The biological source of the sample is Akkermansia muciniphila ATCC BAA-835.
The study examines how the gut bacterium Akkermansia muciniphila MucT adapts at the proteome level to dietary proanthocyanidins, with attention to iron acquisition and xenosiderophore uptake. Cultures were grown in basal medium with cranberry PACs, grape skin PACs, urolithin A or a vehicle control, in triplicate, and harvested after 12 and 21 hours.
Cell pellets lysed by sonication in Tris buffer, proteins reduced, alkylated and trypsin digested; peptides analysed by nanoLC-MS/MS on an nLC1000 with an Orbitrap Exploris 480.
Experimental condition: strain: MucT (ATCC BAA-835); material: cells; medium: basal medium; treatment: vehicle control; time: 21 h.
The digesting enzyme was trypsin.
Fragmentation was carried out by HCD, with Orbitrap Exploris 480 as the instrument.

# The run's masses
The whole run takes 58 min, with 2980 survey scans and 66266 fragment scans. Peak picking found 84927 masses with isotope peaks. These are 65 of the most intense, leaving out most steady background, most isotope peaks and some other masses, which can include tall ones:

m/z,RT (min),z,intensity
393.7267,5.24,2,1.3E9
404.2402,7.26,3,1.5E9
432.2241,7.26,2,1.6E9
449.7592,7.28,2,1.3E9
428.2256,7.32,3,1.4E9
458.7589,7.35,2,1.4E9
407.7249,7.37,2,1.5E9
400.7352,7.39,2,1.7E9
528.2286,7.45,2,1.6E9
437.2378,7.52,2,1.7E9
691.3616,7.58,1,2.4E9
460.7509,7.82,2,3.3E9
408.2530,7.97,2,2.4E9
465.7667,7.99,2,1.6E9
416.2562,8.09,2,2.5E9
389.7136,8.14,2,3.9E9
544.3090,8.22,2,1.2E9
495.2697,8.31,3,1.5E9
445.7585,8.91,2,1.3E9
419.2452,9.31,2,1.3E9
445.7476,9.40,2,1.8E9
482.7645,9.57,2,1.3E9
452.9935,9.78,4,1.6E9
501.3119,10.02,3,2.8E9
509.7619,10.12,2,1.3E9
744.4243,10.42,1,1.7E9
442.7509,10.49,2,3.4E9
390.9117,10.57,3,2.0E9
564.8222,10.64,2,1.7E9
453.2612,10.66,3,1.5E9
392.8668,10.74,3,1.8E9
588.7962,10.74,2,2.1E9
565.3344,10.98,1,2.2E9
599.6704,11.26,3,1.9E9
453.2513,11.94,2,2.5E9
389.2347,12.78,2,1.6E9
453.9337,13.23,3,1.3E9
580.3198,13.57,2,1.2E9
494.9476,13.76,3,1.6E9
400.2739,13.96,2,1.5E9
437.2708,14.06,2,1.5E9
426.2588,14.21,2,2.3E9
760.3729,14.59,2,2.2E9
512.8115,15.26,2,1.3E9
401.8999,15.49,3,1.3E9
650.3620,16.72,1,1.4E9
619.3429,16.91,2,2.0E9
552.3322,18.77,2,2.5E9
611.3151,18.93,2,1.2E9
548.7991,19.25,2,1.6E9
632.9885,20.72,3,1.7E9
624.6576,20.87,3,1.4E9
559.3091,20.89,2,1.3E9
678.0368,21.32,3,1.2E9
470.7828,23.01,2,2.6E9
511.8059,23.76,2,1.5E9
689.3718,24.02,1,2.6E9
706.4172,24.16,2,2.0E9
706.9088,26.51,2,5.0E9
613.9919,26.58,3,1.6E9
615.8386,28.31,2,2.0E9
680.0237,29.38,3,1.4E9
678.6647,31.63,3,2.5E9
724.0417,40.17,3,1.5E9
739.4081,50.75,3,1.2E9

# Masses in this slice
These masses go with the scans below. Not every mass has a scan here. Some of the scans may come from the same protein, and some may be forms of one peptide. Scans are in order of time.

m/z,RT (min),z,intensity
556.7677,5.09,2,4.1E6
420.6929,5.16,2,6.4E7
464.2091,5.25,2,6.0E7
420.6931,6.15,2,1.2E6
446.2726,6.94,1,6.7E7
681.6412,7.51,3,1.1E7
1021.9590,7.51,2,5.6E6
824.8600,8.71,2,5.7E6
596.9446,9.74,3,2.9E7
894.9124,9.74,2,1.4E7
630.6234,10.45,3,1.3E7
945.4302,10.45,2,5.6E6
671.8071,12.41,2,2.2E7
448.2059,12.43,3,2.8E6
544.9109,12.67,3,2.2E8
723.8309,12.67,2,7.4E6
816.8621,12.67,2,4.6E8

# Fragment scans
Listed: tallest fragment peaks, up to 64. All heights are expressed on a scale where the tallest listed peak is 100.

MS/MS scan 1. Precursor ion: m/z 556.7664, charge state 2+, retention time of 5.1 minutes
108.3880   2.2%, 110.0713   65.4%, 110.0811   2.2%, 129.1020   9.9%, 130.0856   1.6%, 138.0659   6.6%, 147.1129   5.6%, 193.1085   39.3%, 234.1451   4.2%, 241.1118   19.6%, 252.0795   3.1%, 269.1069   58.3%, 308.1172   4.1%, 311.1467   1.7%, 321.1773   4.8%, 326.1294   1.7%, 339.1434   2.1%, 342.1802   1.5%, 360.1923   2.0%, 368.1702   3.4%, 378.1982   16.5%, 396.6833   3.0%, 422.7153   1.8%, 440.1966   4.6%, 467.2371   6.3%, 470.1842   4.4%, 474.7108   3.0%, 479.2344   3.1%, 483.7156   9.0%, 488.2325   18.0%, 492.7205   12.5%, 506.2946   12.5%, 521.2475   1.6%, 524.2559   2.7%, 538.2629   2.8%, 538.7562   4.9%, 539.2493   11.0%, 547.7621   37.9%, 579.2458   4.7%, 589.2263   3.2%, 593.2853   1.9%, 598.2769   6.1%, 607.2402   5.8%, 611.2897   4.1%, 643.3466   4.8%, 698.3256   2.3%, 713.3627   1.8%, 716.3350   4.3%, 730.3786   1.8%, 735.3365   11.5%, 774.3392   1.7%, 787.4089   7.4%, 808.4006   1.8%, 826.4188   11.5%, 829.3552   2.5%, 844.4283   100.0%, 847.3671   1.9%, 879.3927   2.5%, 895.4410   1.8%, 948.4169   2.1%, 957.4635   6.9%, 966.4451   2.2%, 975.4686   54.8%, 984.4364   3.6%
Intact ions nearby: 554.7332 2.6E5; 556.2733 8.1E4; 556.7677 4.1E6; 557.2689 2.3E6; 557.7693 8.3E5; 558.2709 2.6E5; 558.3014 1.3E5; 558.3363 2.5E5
Fragment annotation:
844.43	y9
110.07	imm. H
269.11	b2
975.47	y10
547.76	parent-H2O++
241.11	a2
488.23	y10++
378.20	y4
506.29	y5
826.42	y9-H2O
735.34	b7
129.10	y1-H2O
483.72	b10++
787.41	y8
957.46	y10-H2O
607.24	b6
147.11	y1
321.18	y3
643.35	y6
579.25	a6
440.20	b9++
470.18	b5
234.15	y2
308.12	b3-H2O
368.17	b7++
589.23	b6-H2O
479.23	y10-H2O++
474.71	b10-H2O++
396.68	b8++
879.39	b9
948.42	b10-H2O
339.14	GGSH internal
360.19	y4-H2O
422.72	y9++
730.38	y7
713.36	y7-NH3
326.13	b3
774.34	b8-H2O
130.09	y1-NH3
Proposed peptide: HMGGSHKGSSK (prob. 99%)
From: Uncharacterized protein (CXT95_01455, A0A2N8IXS5)

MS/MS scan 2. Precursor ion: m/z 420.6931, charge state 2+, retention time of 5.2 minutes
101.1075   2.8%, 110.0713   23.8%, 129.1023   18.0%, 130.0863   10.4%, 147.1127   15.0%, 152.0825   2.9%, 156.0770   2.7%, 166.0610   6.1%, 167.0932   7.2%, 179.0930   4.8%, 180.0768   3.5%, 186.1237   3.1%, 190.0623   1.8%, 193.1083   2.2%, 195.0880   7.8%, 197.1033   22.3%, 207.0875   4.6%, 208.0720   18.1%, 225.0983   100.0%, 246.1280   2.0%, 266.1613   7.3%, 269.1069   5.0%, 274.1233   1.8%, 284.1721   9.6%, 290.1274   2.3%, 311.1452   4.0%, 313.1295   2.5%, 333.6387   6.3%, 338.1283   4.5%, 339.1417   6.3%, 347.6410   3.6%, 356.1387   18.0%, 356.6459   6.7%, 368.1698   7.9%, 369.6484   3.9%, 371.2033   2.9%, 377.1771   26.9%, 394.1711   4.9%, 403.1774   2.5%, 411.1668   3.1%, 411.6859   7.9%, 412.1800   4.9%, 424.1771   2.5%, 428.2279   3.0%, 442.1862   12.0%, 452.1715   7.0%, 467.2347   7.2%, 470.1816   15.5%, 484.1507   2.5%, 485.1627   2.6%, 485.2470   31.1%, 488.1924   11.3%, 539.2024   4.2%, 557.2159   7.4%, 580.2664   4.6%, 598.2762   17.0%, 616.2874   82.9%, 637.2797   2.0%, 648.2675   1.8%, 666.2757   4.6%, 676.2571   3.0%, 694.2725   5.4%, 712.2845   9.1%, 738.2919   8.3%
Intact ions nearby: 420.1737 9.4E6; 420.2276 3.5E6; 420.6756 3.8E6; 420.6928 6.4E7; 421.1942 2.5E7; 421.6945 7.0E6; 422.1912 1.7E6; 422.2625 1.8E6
Fragment annotation:
225.10	b2
616.29	y6
485.25	y5
377.18	y7++
110.07	imm. H
197.10	a2
356.14	b3
129.10	y1-H2O
598.28	y6-H2O
470.18	b5
147.11	y1
442.19	a5
130.09	y1-NH3
284.17	y2
411.69	parent-H2O++
368.17	y7-H2O++
557.22	b6
266.16	y2-H2O
467.23	y5-H2O
452.17	b5-H2O
339.14	GGSH internal
694.27	b7
269.11	HM internal
412.18	parent-NH3++
666.28	a7
338.13	b3-H2O
539.20	b6-H2O
347.64	b7++
676.26	b7-H2O
428.23	y4
371.20	y3
101.11	imm. K
Proposed peptide: SHMGGSHK (prob. 99%)
From: Uncharacterized protein (CXT95_01455, A0A2N8IXS5)

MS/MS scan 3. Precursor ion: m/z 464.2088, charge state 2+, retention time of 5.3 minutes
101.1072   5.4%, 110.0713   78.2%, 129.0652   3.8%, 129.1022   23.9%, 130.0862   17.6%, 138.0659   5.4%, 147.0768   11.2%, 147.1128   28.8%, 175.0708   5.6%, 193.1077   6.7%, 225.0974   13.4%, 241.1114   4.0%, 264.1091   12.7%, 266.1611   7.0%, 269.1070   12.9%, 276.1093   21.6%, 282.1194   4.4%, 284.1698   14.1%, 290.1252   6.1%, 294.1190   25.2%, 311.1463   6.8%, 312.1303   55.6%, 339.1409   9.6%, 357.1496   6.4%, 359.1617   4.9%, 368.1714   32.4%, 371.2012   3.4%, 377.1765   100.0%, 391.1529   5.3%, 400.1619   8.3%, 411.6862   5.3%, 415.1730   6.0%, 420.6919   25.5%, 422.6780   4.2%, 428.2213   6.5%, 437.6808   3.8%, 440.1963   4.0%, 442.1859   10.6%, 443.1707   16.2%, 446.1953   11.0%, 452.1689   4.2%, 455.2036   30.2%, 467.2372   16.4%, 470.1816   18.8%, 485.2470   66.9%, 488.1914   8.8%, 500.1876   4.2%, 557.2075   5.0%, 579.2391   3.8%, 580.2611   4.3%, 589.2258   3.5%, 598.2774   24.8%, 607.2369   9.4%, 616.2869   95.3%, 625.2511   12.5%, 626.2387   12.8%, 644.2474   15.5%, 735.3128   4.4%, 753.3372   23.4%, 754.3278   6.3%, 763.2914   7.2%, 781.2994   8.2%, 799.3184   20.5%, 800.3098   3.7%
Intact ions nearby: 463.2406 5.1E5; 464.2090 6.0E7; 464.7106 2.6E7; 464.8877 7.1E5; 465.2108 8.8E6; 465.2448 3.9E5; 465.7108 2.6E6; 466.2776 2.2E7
Relative to scan 2, this peptide measures about 87.03 Da heavier. The peaks in common include scan 2's y1, y2, y3, y4, y5, y6 and y7++. Shifted by that mass: that scan's b2 to 312.13 (b3 here), b3 to 443.17 (b4 here), b5 to 557.21 (b6 here), b6 to 644.25 (b7 here), b7 to 781.30 (b8 here).
Fragment annotation:
377.18	y7++
616.29	y6
110.07	imm. H
485.25	y5
312.13	b3
368.17	y7-H2O++
455.20	parent-H2O++
147.11	y1
420.69	y8++
294.12	b3-H2O
598.28	y6-H2O
129.10	y1-H2O
753.34	y7
130.09	y1-NH3
467.24	y5-H2O
443.17	b4
644.25	b7
284.17	y2
225.10	SH internal
269.11	HM internal
626.24	b7-H2O
264.11	GSH-H2O internal
147.08	a2
339.14	GGSH internal
781.30	b8
763.29	b8-H2O
266.16	y2-H2O
428.22	y4
415.17	a4
175.07	b2
101.11	imm. K
391.15	b8++
411.69	y8-H2O++
557.21	b6
282.12	GSH internal
500.19	b5
241.11	HM-CO internal
371.20	y3
Proposed peptide: SSHMGGSHK (prob. 99%)
From: Uncharacterized protein (CXT95_01455, A0A2N8IXS5)

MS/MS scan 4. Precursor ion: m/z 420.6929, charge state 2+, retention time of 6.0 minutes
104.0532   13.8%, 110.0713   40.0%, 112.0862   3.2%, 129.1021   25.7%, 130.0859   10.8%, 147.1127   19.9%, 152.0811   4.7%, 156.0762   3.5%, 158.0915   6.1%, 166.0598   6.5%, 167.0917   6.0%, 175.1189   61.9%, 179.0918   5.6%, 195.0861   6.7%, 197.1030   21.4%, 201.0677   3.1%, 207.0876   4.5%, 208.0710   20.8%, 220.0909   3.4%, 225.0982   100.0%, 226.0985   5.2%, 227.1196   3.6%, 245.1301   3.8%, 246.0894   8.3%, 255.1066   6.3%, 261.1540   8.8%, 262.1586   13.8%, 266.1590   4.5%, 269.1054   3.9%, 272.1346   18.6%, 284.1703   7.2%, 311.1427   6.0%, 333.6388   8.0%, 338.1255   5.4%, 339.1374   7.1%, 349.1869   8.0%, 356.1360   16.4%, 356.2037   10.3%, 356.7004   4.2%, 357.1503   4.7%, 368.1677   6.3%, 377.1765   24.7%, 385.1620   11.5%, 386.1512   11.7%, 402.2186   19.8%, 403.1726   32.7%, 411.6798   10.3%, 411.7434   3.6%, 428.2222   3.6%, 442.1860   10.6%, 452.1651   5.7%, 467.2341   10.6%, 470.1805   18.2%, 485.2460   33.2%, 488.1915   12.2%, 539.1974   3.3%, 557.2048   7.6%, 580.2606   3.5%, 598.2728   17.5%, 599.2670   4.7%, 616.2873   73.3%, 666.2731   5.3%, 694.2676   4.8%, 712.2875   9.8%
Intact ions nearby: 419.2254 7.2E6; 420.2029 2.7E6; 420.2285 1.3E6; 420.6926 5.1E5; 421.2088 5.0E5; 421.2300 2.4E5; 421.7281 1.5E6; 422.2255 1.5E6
Same precursor as scan 2. Shared peaks include scan 2's b6, b7, y1, y2, y4, y5, y6 and y7++.
Fragment annotation:
225.10	b2
616.29	y6
110.07	imm. H
485.25	y5
129.10	y1-H2O
377.18	y7++
197.10	a2
147.11	y1
470.18	b5
598.27	y6-H2O
356.14	b3
104.05	imm. M
130.09	y1-NH3
467.23	y5-H2O
442.19	a5
411.68	parent-H2O++
246.09	MGG internal
557.20	b6
284.17	y2
368.17	y7-H2O++
452.17	b5-H2O
338.13	b3-H2O
666.27	a7
694.27	b7
599.27	y6-NH3
266.16	y2-H2O
207.09	b4++
269.11	HM internal
428.22	y4
539.20	b6-H2O
Proposed peptide: SHMGGSHK (prob. 99%)
From: Uncharacterized protein (CXT95_01455, A0A2N8IXS5)

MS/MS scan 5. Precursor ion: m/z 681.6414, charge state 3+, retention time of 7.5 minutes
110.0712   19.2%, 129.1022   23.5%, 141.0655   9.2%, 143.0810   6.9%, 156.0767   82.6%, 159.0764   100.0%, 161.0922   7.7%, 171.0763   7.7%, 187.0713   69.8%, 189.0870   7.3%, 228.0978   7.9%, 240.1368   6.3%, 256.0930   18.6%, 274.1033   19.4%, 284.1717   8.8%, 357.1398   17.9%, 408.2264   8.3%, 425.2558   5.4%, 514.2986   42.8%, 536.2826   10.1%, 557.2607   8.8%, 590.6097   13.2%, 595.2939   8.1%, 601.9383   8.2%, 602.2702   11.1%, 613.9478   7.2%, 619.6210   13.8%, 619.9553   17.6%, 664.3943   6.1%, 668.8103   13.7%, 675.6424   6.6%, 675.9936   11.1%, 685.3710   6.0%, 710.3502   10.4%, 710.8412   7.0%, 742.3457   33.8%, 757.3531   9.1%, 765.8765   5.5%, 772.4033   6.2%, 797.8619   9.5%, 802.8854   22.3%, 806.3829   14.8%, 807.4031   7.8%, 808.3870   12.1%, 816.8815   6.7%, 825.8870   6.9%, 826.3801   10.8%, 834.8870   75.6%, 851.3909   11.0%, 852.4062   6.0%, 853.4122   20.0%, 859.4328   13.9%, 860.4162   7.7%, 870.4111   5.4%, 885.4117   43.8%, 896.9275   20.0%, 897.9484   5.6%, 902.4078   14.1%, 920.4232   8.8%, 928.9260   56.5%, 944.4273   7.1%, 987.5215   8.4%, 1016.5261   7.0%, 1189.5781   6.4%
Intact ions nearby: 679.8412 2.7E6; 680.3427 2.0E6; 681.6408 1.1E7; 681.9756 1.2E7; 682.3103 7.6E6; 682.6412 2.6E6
Fragment annotation:
159.08	a2
156.08	y1
834.89	y15++
187.07	b2
928.93	y17++
885.41	y16++
742.35	y13++
802.89	y15-CH4SO++
853.41	y16-CH4SO++
896.93	y17-CH4SO++
274.10	b3
110.07	imm. H
256.09	b3-H2O
357.14	b4-H2O
619.96	y17+++ M+1
806.38	y14++
859.43	y8
619.62	y17+++
668.81	y12++
590.61	y16+++
826.38	y15-NH3++
710.35	y13-CH4SO++
797.86	y14-NH3++
284.17	y2
987.52	y9
595.29	y11++
161.09	ST-CO internal
171.08	ST-H2O internal
189.09	ST internal
944.43	b18++
825.89	y15-H2O++
675.64	parent-H2O+++
1189.58	y11
Proposed peptide: DASTGQFM(+15.99)SDKSSGSKEKH (prob. 99%)
From: Uncharacterized protein (CXT95_01455, A0A2N8IXS5)

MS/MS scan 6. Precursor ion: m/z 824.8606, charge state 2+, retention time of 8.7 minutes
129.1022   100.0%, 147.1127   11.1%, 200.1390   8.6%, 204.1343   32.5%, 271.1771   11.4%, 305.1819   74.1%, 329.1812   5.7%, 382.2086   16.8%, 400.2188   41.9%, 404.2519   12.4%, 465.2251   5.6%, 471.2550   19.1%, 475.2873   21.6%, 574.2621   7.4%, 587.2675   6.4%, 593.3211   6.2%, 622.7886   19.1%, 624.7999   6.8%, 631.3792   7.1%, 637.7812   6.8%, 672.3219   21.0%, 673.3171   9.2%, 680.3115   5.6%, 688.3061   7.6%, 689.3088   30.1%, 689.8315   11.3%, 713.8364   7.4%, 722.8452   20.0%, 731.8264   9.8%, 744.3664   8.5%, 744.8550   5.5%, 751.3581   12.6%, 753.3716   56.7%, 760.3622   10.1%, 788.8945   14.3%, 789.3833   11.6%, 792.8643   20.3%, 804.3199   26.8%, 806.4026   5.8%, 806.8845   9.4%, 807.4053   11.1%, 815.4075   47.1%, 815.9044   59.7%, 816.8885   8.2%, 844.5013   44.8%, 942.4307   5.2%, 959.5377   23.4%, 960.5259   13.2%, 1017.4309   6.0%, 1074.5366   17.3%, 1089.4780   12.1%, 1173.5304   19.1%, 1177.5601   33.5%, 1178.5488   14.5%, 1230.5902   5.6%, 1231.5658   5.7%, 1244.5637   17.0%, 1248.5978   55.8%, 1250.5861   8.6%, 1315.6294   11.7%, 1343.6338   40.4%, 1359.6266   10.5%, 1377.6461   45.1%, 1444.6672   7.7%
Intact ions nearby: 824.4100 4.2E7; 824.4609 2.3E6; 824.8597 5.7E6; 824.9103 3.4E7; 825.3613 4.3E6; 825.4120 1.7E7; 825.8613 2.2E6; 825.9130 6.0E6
Relative to scan 5, this peptide measures about 394.20 Da lighter. Shifted by that mass, divided by the ion's charge: scan 5's y8 to 465.23 (y5 here), y9 to 593.32 (y6 here), y15++ to 637.78 (y12++ here), y16++ to 688.31 (y13++ here), y17++ to 731.83 (y14++ here).
Fragment annotation:
129.10	y1-H2O
1089.48	y10
147.11	y1
731.83	y14++
688.31	y13++
637.78	y12++
593.32	y6
465.23	y5
942.43	y9
Proposed peptide: DASTGQFM(+15.99)SDKSSGSK (prob. 55%) / DASTGQFM(+15.99)SDKGSSSK (prob. 30%)
From: Uncharacterized protein (CXT95_01455, A0A2N8IXS5), if the peptide is right
Probably co-isolated: AAKEACDDGRGVAVTGK/2 at m/z 824.41, with y2 204.13, y3 305.18, b4 400.22, b5 471.26, y5 475.29, b6 574.26, b10 1017.43, b12 1173.53, y12 1177.56, b13 1244.56, y13 1248.60, b14 1343.63, b15 1444.67

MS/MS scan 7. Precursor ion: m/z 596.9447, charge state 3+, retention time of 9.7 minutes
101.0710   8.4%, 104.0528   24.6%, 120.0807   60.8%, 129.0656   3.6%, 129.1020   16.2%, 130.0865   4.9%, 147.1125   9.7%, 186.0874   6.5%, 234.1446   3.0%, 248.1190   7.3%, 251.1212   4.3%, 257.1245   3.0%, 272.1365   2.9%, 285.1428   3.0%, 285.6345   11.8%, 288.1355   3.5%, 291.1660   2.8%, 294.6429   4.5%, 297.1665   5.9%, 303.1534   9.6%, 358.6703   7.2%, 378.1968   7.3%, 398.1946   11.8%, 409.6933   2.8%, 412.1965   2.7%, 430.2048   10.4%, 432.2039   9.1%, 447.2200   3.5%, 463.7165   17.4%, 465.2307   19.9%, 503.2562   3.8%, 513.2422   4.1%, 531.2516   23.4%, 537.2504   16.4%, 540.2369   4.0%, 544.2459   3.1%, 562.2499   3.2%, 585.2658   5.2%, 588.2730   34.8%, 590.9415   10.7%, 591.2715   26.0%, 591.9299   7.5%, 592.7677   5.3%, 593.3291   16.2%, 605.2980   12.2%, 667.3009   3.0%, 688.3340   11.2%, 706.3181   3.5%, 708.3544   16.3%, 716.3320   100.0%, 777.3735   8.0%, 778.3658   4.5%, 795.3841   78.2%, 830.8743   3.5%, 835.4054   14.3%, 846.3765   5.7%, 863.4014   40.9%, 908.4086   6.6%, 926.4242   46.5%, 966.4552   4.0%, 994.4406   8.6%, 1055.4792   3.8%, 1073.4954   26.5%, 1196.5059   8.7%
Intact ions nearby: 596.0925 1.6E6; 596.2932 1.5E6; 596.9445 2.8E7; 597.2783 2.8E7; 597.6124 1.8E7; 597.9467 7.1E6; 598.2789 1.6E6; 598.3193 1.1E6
Fragment annotation:
716.33	b7
795.38	y8
120.08	imm. F
926.42	y9
863.40	b8
588.27	b6
1073.50	y10
591.27	parent-NH3+++
104.05	imm. M
531.25	b5
465.23	y5
463.72	y9++
537.25	y10++
708.35	y7
593.33	y6
129.10	y1-H2O
835.41	a8
398.19	y8++
285.63	b6-H2O++
688.33	a7
590.94	parent-H2O+++
430.20	b4
147.11	y1
432.20	b8++
1196.51	b11
994.44	b9
101.07	imm. Q
777.37	y8-H2O
378.20	y4
358.67	b7++
908.41	y9-H2O
186.09	GQ internal
297.17	y6++
846.38	b8-NH3
592.77	y11-NH3++
130.09	y1-NH3
778.37	y8-NH3
294.64	b6++
513.24	b5-H2O
1055.48	y10-H2O
503.26	a5
447.22	y5-H2O
706.32	b13++
257.12	b5-H2O++
234.14	y2
272.14	b2
291.17	y3
412.20	b4-H2O
Proposed peptide: RDASTGQFMSDKSSGSK (prob. 99%)
From: Uncharacterized protein (CXT95_01455, A0A2N8IXS5)

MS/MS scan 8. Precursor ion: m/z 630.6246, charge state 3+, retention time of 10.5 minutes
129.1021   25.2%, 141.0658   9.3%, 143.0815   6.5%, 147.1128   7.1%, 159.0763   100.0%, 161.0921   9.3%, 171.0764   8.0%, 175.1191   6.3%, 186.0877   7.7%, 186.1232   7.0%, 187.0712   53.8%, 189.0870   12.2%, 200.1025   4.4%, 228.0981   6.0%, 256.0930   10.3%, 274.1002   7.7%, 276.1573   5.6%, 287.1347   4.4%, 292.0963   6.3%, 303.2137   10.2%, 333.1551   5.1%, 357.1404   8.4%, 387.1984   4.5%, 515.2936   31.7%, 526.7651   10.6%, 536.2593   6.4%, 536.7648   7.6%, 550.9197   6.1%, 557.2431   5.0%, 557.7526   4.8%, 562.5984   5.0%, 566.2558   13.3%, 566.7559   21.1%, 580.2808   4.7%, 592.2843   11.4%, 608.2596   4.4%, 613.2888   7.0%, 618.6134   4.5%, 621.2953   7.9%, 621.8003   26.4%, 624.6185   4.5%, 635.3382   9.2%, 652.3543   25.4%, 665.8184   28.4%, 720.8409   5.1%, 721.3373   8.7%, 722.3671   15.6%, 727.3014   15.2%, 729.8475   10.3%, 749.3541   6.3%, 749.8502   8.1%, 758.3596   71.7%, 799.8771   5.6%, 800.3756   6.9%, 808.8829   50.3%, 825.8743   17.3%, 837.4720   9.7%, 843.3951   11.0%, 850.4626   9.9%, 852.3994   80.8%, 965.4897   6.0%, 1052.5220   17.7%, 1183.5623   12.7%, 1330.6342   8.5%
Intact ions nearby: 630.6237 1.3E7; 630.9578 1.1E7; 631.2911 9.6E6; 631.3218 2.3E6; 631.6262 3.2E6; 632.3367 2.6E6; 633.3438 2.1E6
Compared with scan 5, the neutral mass is about 153.05 Da lighter. Recurring here: that scan's b2 and b3. Moved by the same mass, divided by the ion's charge: scan 5's y12++ to 592.28 (y11++ here), y13++ to 665.82 (y12++ here), y14++ to 729.85 (y13++ here), y15++ to 758.36 (y14++ here), y16++ to 808.88 (y15++ here).
Fragment annotation:
159.08	a2
852.40	y16++
758.36	y14++
187.07	b2
808.88	y15++
665.82	y12++
129.10	y1-H2O
1052.52	y10
722.37	y7
1183.56	y11
189.09	ST internal
592.28	y11++
843.40	y16-H2O++
526.77	y10++
729.85	y13++
256.09	b3-H2O
850.46	y8
161.09	ST-CO internal
635.34	y6
721.34	y13-NH3++
1330.63	y12
357.14	b4-H2O
749.85	y14-NH3++
171.08	ST-H2O internal
274.10	b3
186.09	GQ internal
147.11	y1
800.38	y15-NH3++
749.35	y14-H2O++
965.49	y9
799.88	y15-H2O++
276.16	y2
720.84	y13-H2O++
333.16	GQF internal
624.62	parent-H2O+++
287.13	TGQ internal
Proposed peptide: DASTGQFMSDKSSGSKEK (prob. 95%)
From: Uncharacterized protein (CXT95_01455, A0A2N8IXS5)

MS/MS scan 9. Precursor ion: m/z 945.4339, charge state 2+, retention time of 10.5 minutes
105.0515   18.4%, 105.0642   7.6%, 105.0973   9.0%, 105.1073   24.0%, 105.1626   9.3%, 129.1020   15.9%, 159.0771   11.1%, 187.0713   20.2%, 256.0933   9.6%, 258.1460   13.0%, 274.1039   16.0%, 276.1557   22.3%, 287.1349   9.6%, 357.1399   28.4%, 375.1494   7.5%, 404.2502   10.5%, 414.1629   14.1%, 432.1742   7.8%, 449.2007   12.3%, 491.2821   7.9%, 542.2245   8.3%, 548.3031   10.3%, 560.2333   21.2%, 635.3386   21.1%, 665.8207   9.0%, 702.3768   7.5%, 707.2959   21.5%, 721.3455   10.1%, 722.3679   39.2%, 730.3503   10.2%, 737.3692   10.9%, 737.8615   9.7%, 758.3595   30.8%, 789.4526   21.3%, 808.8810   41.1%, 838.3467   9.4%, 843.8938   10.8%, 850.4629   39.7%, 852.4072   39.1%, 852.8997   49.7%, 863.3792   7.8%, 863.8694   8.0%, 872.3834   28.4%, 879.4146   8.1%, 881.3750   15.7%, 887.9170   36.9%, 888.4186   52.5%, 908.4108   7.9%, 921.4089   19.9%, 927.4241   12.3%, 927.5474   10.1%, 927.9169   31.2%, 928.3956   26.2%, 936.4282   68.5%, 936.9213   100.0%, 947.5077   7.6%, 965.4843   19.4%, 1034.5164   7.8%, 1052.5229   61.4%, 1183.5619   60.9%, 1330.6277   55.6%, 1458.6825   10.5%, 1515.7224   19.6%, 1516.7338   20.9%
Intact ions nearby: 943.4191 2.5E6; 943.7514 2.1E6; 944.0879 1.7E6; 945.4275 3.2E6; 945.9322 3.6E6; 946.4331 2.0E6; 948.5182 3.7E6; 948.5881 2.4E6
Same neutral mass as scan 8, at another charge and at about the same time. Recurring here: scan 8's y9, y10, y11, y12, y12++, y14++, y15++ and y16++.
Fragment annotation:
936.92	parent-NH3++
936.43	parent-H2O++
1052.52	y10
1183.56	y11
1330.63	y12
888.42	y17++ M+1
808.88	y15++
850.46	y8
722.37	y7
852.41	y16++
887.92	y17++
758.36	y14++
357.14	b4-H2O
872.38	b17++
276.16	y2
707.30	b7
560.23	b6
635.34	y6
1516.73	y14 M+1
187.07	b2
1515.72	y14
965.48	y9
274.10	b3
129.10	y1-H2O
414.16	b5-H2O
258.15	y2-H2O
159.08	a2
843.89	y16-NH3++
1458.68	y13
404.25	y3
548.30	y5
721.35	y13-NH3++
287.13	TGQ internal
256.09	b3-H2O
838.35	b8
665.82	y12++
542.22	b6-H2O
879.41	y17-NH3++
863.87	b17-NH3++
491.28	y4
863.38	b17-H2O++
432.17	b5
1034.52	y10-H2O
375.15	b4
Proposed peptide: DASTGQFMSDKSSGSKEK (prob. 98%)
From: Uncharacterized protein (CXT95_01455, A0A2N8IXS5)

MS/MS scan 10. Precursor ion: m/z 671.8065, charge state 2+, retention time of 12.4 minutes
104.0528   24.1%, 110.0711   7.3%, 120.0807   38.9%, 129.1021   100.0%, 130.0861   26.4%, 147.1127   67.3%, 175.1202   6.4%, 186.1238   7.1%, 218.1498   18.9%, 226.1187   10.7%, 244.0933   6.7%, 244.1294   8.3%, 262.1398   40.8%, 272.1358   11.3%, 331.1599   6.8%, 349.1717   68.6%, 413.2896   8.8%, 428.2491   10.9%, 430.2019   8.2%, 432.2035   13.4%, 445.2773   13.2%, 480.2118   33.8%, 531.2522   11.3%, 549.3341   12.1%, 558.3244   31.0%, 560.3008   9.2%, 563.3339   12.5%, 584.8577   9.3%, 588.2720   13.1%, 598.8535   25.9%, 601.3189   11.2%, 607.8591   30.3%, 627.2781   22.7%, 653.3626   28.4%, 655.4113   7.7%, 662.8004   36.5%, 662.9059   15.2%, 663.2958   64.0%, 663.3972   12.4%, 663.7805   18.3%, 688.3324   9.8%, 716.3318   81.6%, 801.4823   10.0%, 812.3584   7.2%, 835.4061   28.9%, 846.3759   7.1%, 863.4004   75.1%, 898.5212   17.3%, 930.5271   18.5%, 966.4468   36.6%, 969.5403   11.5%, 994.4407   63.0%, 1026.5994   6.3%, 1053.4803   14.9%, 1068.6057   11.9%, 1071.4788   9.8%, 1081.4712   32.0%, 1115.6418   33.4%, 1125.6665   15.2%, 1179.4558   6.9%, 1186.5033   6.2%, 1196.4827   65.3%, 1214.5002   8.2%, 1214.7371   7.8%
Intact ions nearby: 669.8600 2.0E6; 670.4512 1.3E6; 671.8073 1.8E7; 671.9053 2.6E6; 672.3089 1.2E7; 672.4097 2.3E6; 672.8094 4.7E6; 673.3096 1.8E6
Relative to scan 7, this peptide measures about 446.21 Da lighter. Shared peaks include scan 7's b4, b5, b6, b7, b8, b8++, b9 and y1. Moved by the same mass: scan 7's y7 to 262.14 (y2 here), y8 to 349.17 (y3 here), y9 to 480.21 (y4 here), y10 to 627.28 (y5 here).
Fragment annotation:
129.10	y1-H2O
716.33	b7
863.40	b8
349.17	y3
147.11	y1
663.30	parent-NH3++
994.44	b9
262.14	y2
120.08	imm. F
966.45	a9
662.80	parent-H2O++
480.21	y4
1081.47	b10
835.41	a8
130.09	y1-NH3
104.05	imm. M
627.28	y5
1053.48	a10
432.20	b8++
588.27	b6
272.14	b2
531.25	b5
688.33	a7
1071.48	y10
244.13	y2-H2O
430.20	b4
812.36	y7
846.38	b8-NH3
331.16	y3-H2O
1186.50	y11
Proposed peptide: RDASTGQFMSDK (prob. 99%)
From: Uncharacterized protein (CXT95_01455, A0A2N8IXS5)

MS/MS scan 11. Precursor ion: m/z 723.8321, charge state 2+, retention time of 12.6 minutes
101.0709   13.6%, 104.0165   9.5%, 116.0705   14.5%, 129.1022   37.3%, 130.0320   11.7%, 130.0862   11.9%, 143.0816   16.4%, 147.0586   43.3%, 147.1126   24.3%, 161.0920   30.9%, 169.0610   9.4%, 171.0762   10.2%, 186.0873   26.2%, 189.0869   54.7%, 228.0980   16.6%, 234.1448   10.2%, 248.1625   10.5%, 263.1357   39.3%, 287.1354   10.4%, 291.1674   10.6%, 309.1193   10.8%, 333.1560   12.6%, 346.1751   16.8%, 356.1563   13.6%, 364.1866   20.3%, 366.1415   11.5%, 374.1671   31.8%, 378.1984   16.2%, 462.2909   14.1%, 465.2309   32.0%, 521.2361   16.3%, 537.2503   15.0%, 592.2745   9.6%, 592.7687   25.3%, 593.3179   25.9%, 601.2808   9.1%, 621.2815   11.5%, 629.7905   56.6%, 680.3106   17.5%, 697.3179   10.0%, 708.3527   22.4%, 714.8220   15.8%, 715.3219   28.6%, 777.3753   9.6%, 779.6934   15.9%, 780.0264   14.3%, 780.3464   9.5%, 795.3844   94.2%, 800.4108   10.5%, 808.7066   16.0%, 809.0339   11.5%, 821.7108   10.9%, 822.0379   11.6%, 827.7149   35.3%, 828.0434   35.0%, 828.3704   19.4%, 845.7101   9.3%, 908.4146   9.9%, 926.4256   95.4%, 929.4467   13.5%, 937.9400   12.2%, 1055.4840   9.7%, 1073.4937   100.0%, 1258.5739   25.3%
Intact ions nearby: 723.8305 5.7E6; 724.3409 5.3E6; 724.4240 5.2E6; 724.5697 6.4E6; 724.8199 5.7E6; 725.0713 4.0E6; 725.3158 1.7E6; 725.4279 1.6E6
Compared with scan 7, this peptide measures about 342.16 Da lighter. Recurring here: scan 7's y3, y4, y5, y7, y8, y9, y10 and y10++. Moved by the same mass: that scan's b5 to 189.09 (b2 here), b7 to 374.17 (b4 here), b8 to 521.24 (b5 here).
Fragment annotation:
1073.49	y10
926.43	y9
795.38	y8
629.79	y12++
189.09	b2
129.10	y1-H2O
465.23	y5
374.17	b4
161.09	a2
715.32	parent-NH3++
186.09	GQ internal
1258.57	y12
592.77	y11-NH3++
147.11	y1
708.35	y7
680.31	y13++
346.18	a4
228.10	b3-H2O
521.24	b5
378.20	y4
714.82	parent-H2O++
537.25	y10++
356.16	b4-H2O
101.07	imm. Q
333.16	GQF internal
130.09	y1-NH3
621.28	y12-NH3++
291.17	y3
287.14	TGQ internal
171.08	b2-H2O
234.14	y2
908.41	y9-H2O
1055.48	y10-H2O
592.27	y11-H2O++
777.38	y8-H2O
601.28	y11++
Proposed peptide: STGQFMSDKSSGSK (prob. 99%)
From: Uncharacterized protein (CXT95_01455, A0A2N8IXS5)

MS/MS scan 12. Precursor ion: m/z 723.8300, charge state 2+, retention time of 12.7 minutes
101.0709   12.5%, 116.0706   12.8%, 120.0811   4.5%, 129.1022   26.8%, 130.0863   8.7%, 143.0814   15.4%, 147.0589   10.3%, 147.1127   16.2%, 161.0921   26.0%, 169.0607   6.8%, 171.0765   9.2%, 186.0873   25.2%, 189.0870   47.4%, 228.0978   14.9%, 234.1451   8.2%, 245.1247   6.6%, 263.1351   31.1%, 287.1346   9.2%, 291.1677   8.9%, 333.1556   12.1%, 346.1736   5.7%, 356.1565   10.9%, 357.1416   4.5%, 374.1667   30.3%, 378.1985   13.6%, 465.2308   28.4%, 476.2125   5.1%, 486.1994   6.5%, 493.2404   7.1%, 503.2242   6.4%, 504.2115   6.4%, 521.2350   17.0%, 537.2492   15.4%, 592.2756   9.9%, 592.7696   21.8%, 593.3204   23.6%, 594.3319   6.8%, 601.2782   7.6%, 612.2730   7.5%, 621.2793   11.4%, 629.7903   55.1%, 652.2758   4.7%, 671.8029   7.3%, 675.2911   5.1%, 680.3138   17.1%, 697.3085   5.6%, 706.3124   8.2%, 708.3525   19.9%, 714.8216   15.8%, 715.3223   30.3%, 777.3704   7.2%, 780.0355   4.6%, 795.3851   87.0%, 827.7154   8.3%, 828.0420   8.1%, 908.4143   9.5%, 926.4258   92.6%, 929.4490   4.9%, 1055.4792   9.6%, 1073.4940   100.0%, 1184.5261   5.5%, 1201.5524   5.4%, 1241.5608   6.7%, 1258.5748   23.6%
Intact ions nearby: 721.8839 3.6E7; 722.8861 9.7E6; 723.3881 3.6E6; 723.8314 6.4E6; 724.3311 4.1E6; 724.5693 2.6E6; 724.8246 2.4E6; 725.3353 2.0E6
The same precursor as scan 11 and at about the same time. The peaks in common include that scan's y8, y9, y10, y10++, y11++, y12, y12++ and y13++.
Fragment annotation:
1073.49	y10
926.43	y9
795.39	y8
629.79	y12++
189.09	b2
374.17	b4
715.32	parent-NH3++
465.23	y5
129.10	y1-H2O
161.09	a2
186.09	GQ internal
1258.57	y12
593.32	y6
592.77	y11-NH3++
708.35	y7
680.31	y13++
521.24	b5
147.11	y1
714.82	parent-H2O++
537.25	y10++
228.10	b3-H2O
378.20	y4
101.07	imm. Q
333.16	GQF internal
621.28	y12-NH3++
356.16	b4-H2O
592.28	y11-H2O++
1055.48	y10-H2O
908.41	y9-H2O
171.08	b2-H2O
287.13	TGQ internal
291.17	y3
130.09	y1-NH3
234.15	y2
601.28	y11++
671.80	y13-NH3++
777.37	y8-H2O
493.24	a5
504.21	b5-NH3
503.22	b5-H2O
346.17	a4
1184.53	y11-NH3
1201.55	y11
652.28	b6
120.08	imm. F
357.14	b4-NH3
Proposed peptide: STGQFMSDKSSGSK (prob. 99%)
From: Uncharacterized protein (CXT95_01455, A0A2N8IXS5)

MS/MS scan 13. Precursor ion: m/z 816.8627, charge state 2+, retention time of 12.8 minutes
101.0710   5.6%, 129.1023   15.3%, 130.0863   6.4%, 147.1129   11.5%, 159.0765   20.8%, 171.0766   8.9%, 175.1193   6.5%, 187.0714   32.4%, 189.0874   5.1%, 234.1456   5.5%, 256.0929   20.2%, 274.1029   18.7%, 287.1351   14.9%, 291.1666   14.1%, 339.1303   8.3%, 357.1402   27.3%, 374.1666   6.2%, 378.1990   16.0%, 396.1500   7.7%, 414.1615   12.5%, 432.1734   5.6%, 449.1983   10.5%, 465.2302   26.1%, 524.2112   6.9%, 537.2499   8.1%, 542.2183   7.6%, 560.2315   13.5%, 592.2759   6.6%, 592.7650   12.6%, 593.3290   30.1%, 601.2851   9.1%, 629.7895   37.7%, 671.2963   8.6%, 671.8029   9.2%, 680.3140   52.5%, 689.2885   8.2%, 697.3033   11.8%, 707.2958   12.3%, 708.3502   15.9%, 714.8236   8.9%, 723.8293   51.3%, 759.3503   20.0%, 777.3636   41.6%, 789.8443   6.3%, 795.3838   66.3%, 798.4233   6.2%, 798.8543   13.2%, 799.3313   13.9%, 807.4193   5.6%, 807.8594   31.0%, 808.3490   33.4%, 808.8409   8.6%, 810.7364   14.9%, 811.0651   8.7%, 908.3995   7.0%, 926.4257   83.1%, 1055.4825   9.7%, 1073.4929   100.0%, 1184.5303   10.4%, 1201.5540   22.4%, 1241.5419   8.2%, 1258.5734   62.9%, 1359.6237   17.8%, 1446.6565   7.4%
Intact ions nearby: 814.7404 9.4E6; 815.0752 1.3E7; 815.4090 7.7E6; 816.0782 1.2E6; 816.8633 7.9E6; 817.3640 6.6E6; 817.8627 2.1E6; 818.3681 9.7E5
Compared with scan 7, this peptide measures about 156.10 Da lighter. Recurring here: that scan's y4, y5, y6, y7, y8, y9, y10 and y10++. Moved by the same mass: scan 7's b4 to 274.10 (b3 here), b6 to 432.17 (b5 here), b7 to 560.23 (b6 here), b8 to 707.30 (b7 here).
Fragment annotation:
1073.49	y10
926.43	y9
795.38	y8
1258.57	y12
680.31	y13++
723.83	y14++
629.79	y12++
808.35	parent-NH3++
187.07	b2
807.86	parent-H2O++
593.33	y6
357.14	b4-H2O
465.23	y5
1201.55	y11
159.08	a2
256.09	b3-H2O
759.35	y15++
274.10	b3
1359.62	y13
378.20	y4
708.35	y7
129.10	y1-H2O
287.14	TGQ internal
291.17	y3
560.23	b6
592.77	y11-NH3++
414.16	b5-H2O
707.30	b7
147.11	y1
1184.53	y11-NH3
1055.48	y10-H2O
671.80	y13-NH3++
601.29	y11++
714.82	y14-H2O++
171.08	ST-H2O internal
689.29	b7-H2O
1241.54	y12-NH3
537.25	y10++
542.22	b6-H2O
1446.66	y14
592.28	y11-H2O++
130.09	y1-NH3
374.17	STGQ internal
432.17	b5
101.07	imm. Q
234.15	y2
189.09	ST internal
Proposed peptide: DASTGQFMSDKSSGSK (prob. 99%)
From: Uncharacterized protein (CXT95_01455, A0A2N8IXS5)

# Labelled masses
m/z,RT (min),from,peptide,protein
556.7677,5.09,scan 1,HMGGSHKGSSK,Uncharacterized protein (A0A2N8IXS5)
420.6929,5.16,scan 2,SHMGGSHK,Uncharacterized protein (A0A2N8IXS5)
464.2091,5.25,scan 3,SSHMGGSHK,Uncharacterized protein (A0A2N8IXS5)
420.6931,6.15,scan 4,SHMGGSHK,Uncharacterized protein (A0A2N8IXS5)
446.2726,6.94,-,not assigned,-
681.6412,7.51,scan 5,DASTGQFM(+15.99)SDKSSGSKEKH,Uncharacterized protein (A0A2N8IXS5)
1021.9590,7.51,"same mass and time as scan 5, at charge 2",DASTGQFM(+15.99)SDKSSGSKEKH,Uncharacterized protein (A0A2N8IXS5)
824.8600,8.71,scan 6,DASTGQFM(+15.99)SDKSSGSK (uncertain),"Uncharacterized protein (A0A2N8IXS5), if the peptide is right"
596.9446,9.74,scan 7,RDASTGQFMSDKSSGSK,Uncharacterized protein (A0A2N8IXS5)
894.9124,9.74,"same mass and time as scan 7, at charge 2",RDASTGQFMSDKSSGSK,Uncharacterized protein (A0A2N8IXS5)
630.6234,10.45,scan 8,DASTGQFMSDKSSGSKEK,Uncharacterized protein (A0A2N8IXS5)
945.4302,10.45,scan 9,DASTGQFMSDKSSGSKEK,Uncharacterized protein (A0A2N8IXS5)
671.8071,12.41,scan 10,RDASTGQFMSDK,Uncharacterized protein (A0A2N8IXS5)
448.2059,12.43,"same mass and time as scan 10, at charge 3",RDASTGQFMSDK,Uncharacterized protein (A0A2N8IXS5)
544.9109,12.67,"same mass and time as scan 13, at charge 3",DASTGQFMSDKSSGSK,Uncharacterized protein (A0A2N8IXS5)
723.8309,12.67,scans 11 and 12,STGQFMSDKSSGSK,Uncharacterized protein (A0A2N8IXS5)
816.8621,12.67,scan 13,DASTGQFMSDKSSGSK,Uncharacterized protein (A0A2N8IXS5)

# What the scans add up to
- Scans 1, 2, 3, 4, 5, 7, 8, 9, 10, 11, 12 and 13: 9 peptides of Uncharacterized protein (CXT95_01455, A0A2N8IXS5). These scans cover residues 17-29 and 45-64 of its 64 residues. Scan 6 may belong here too.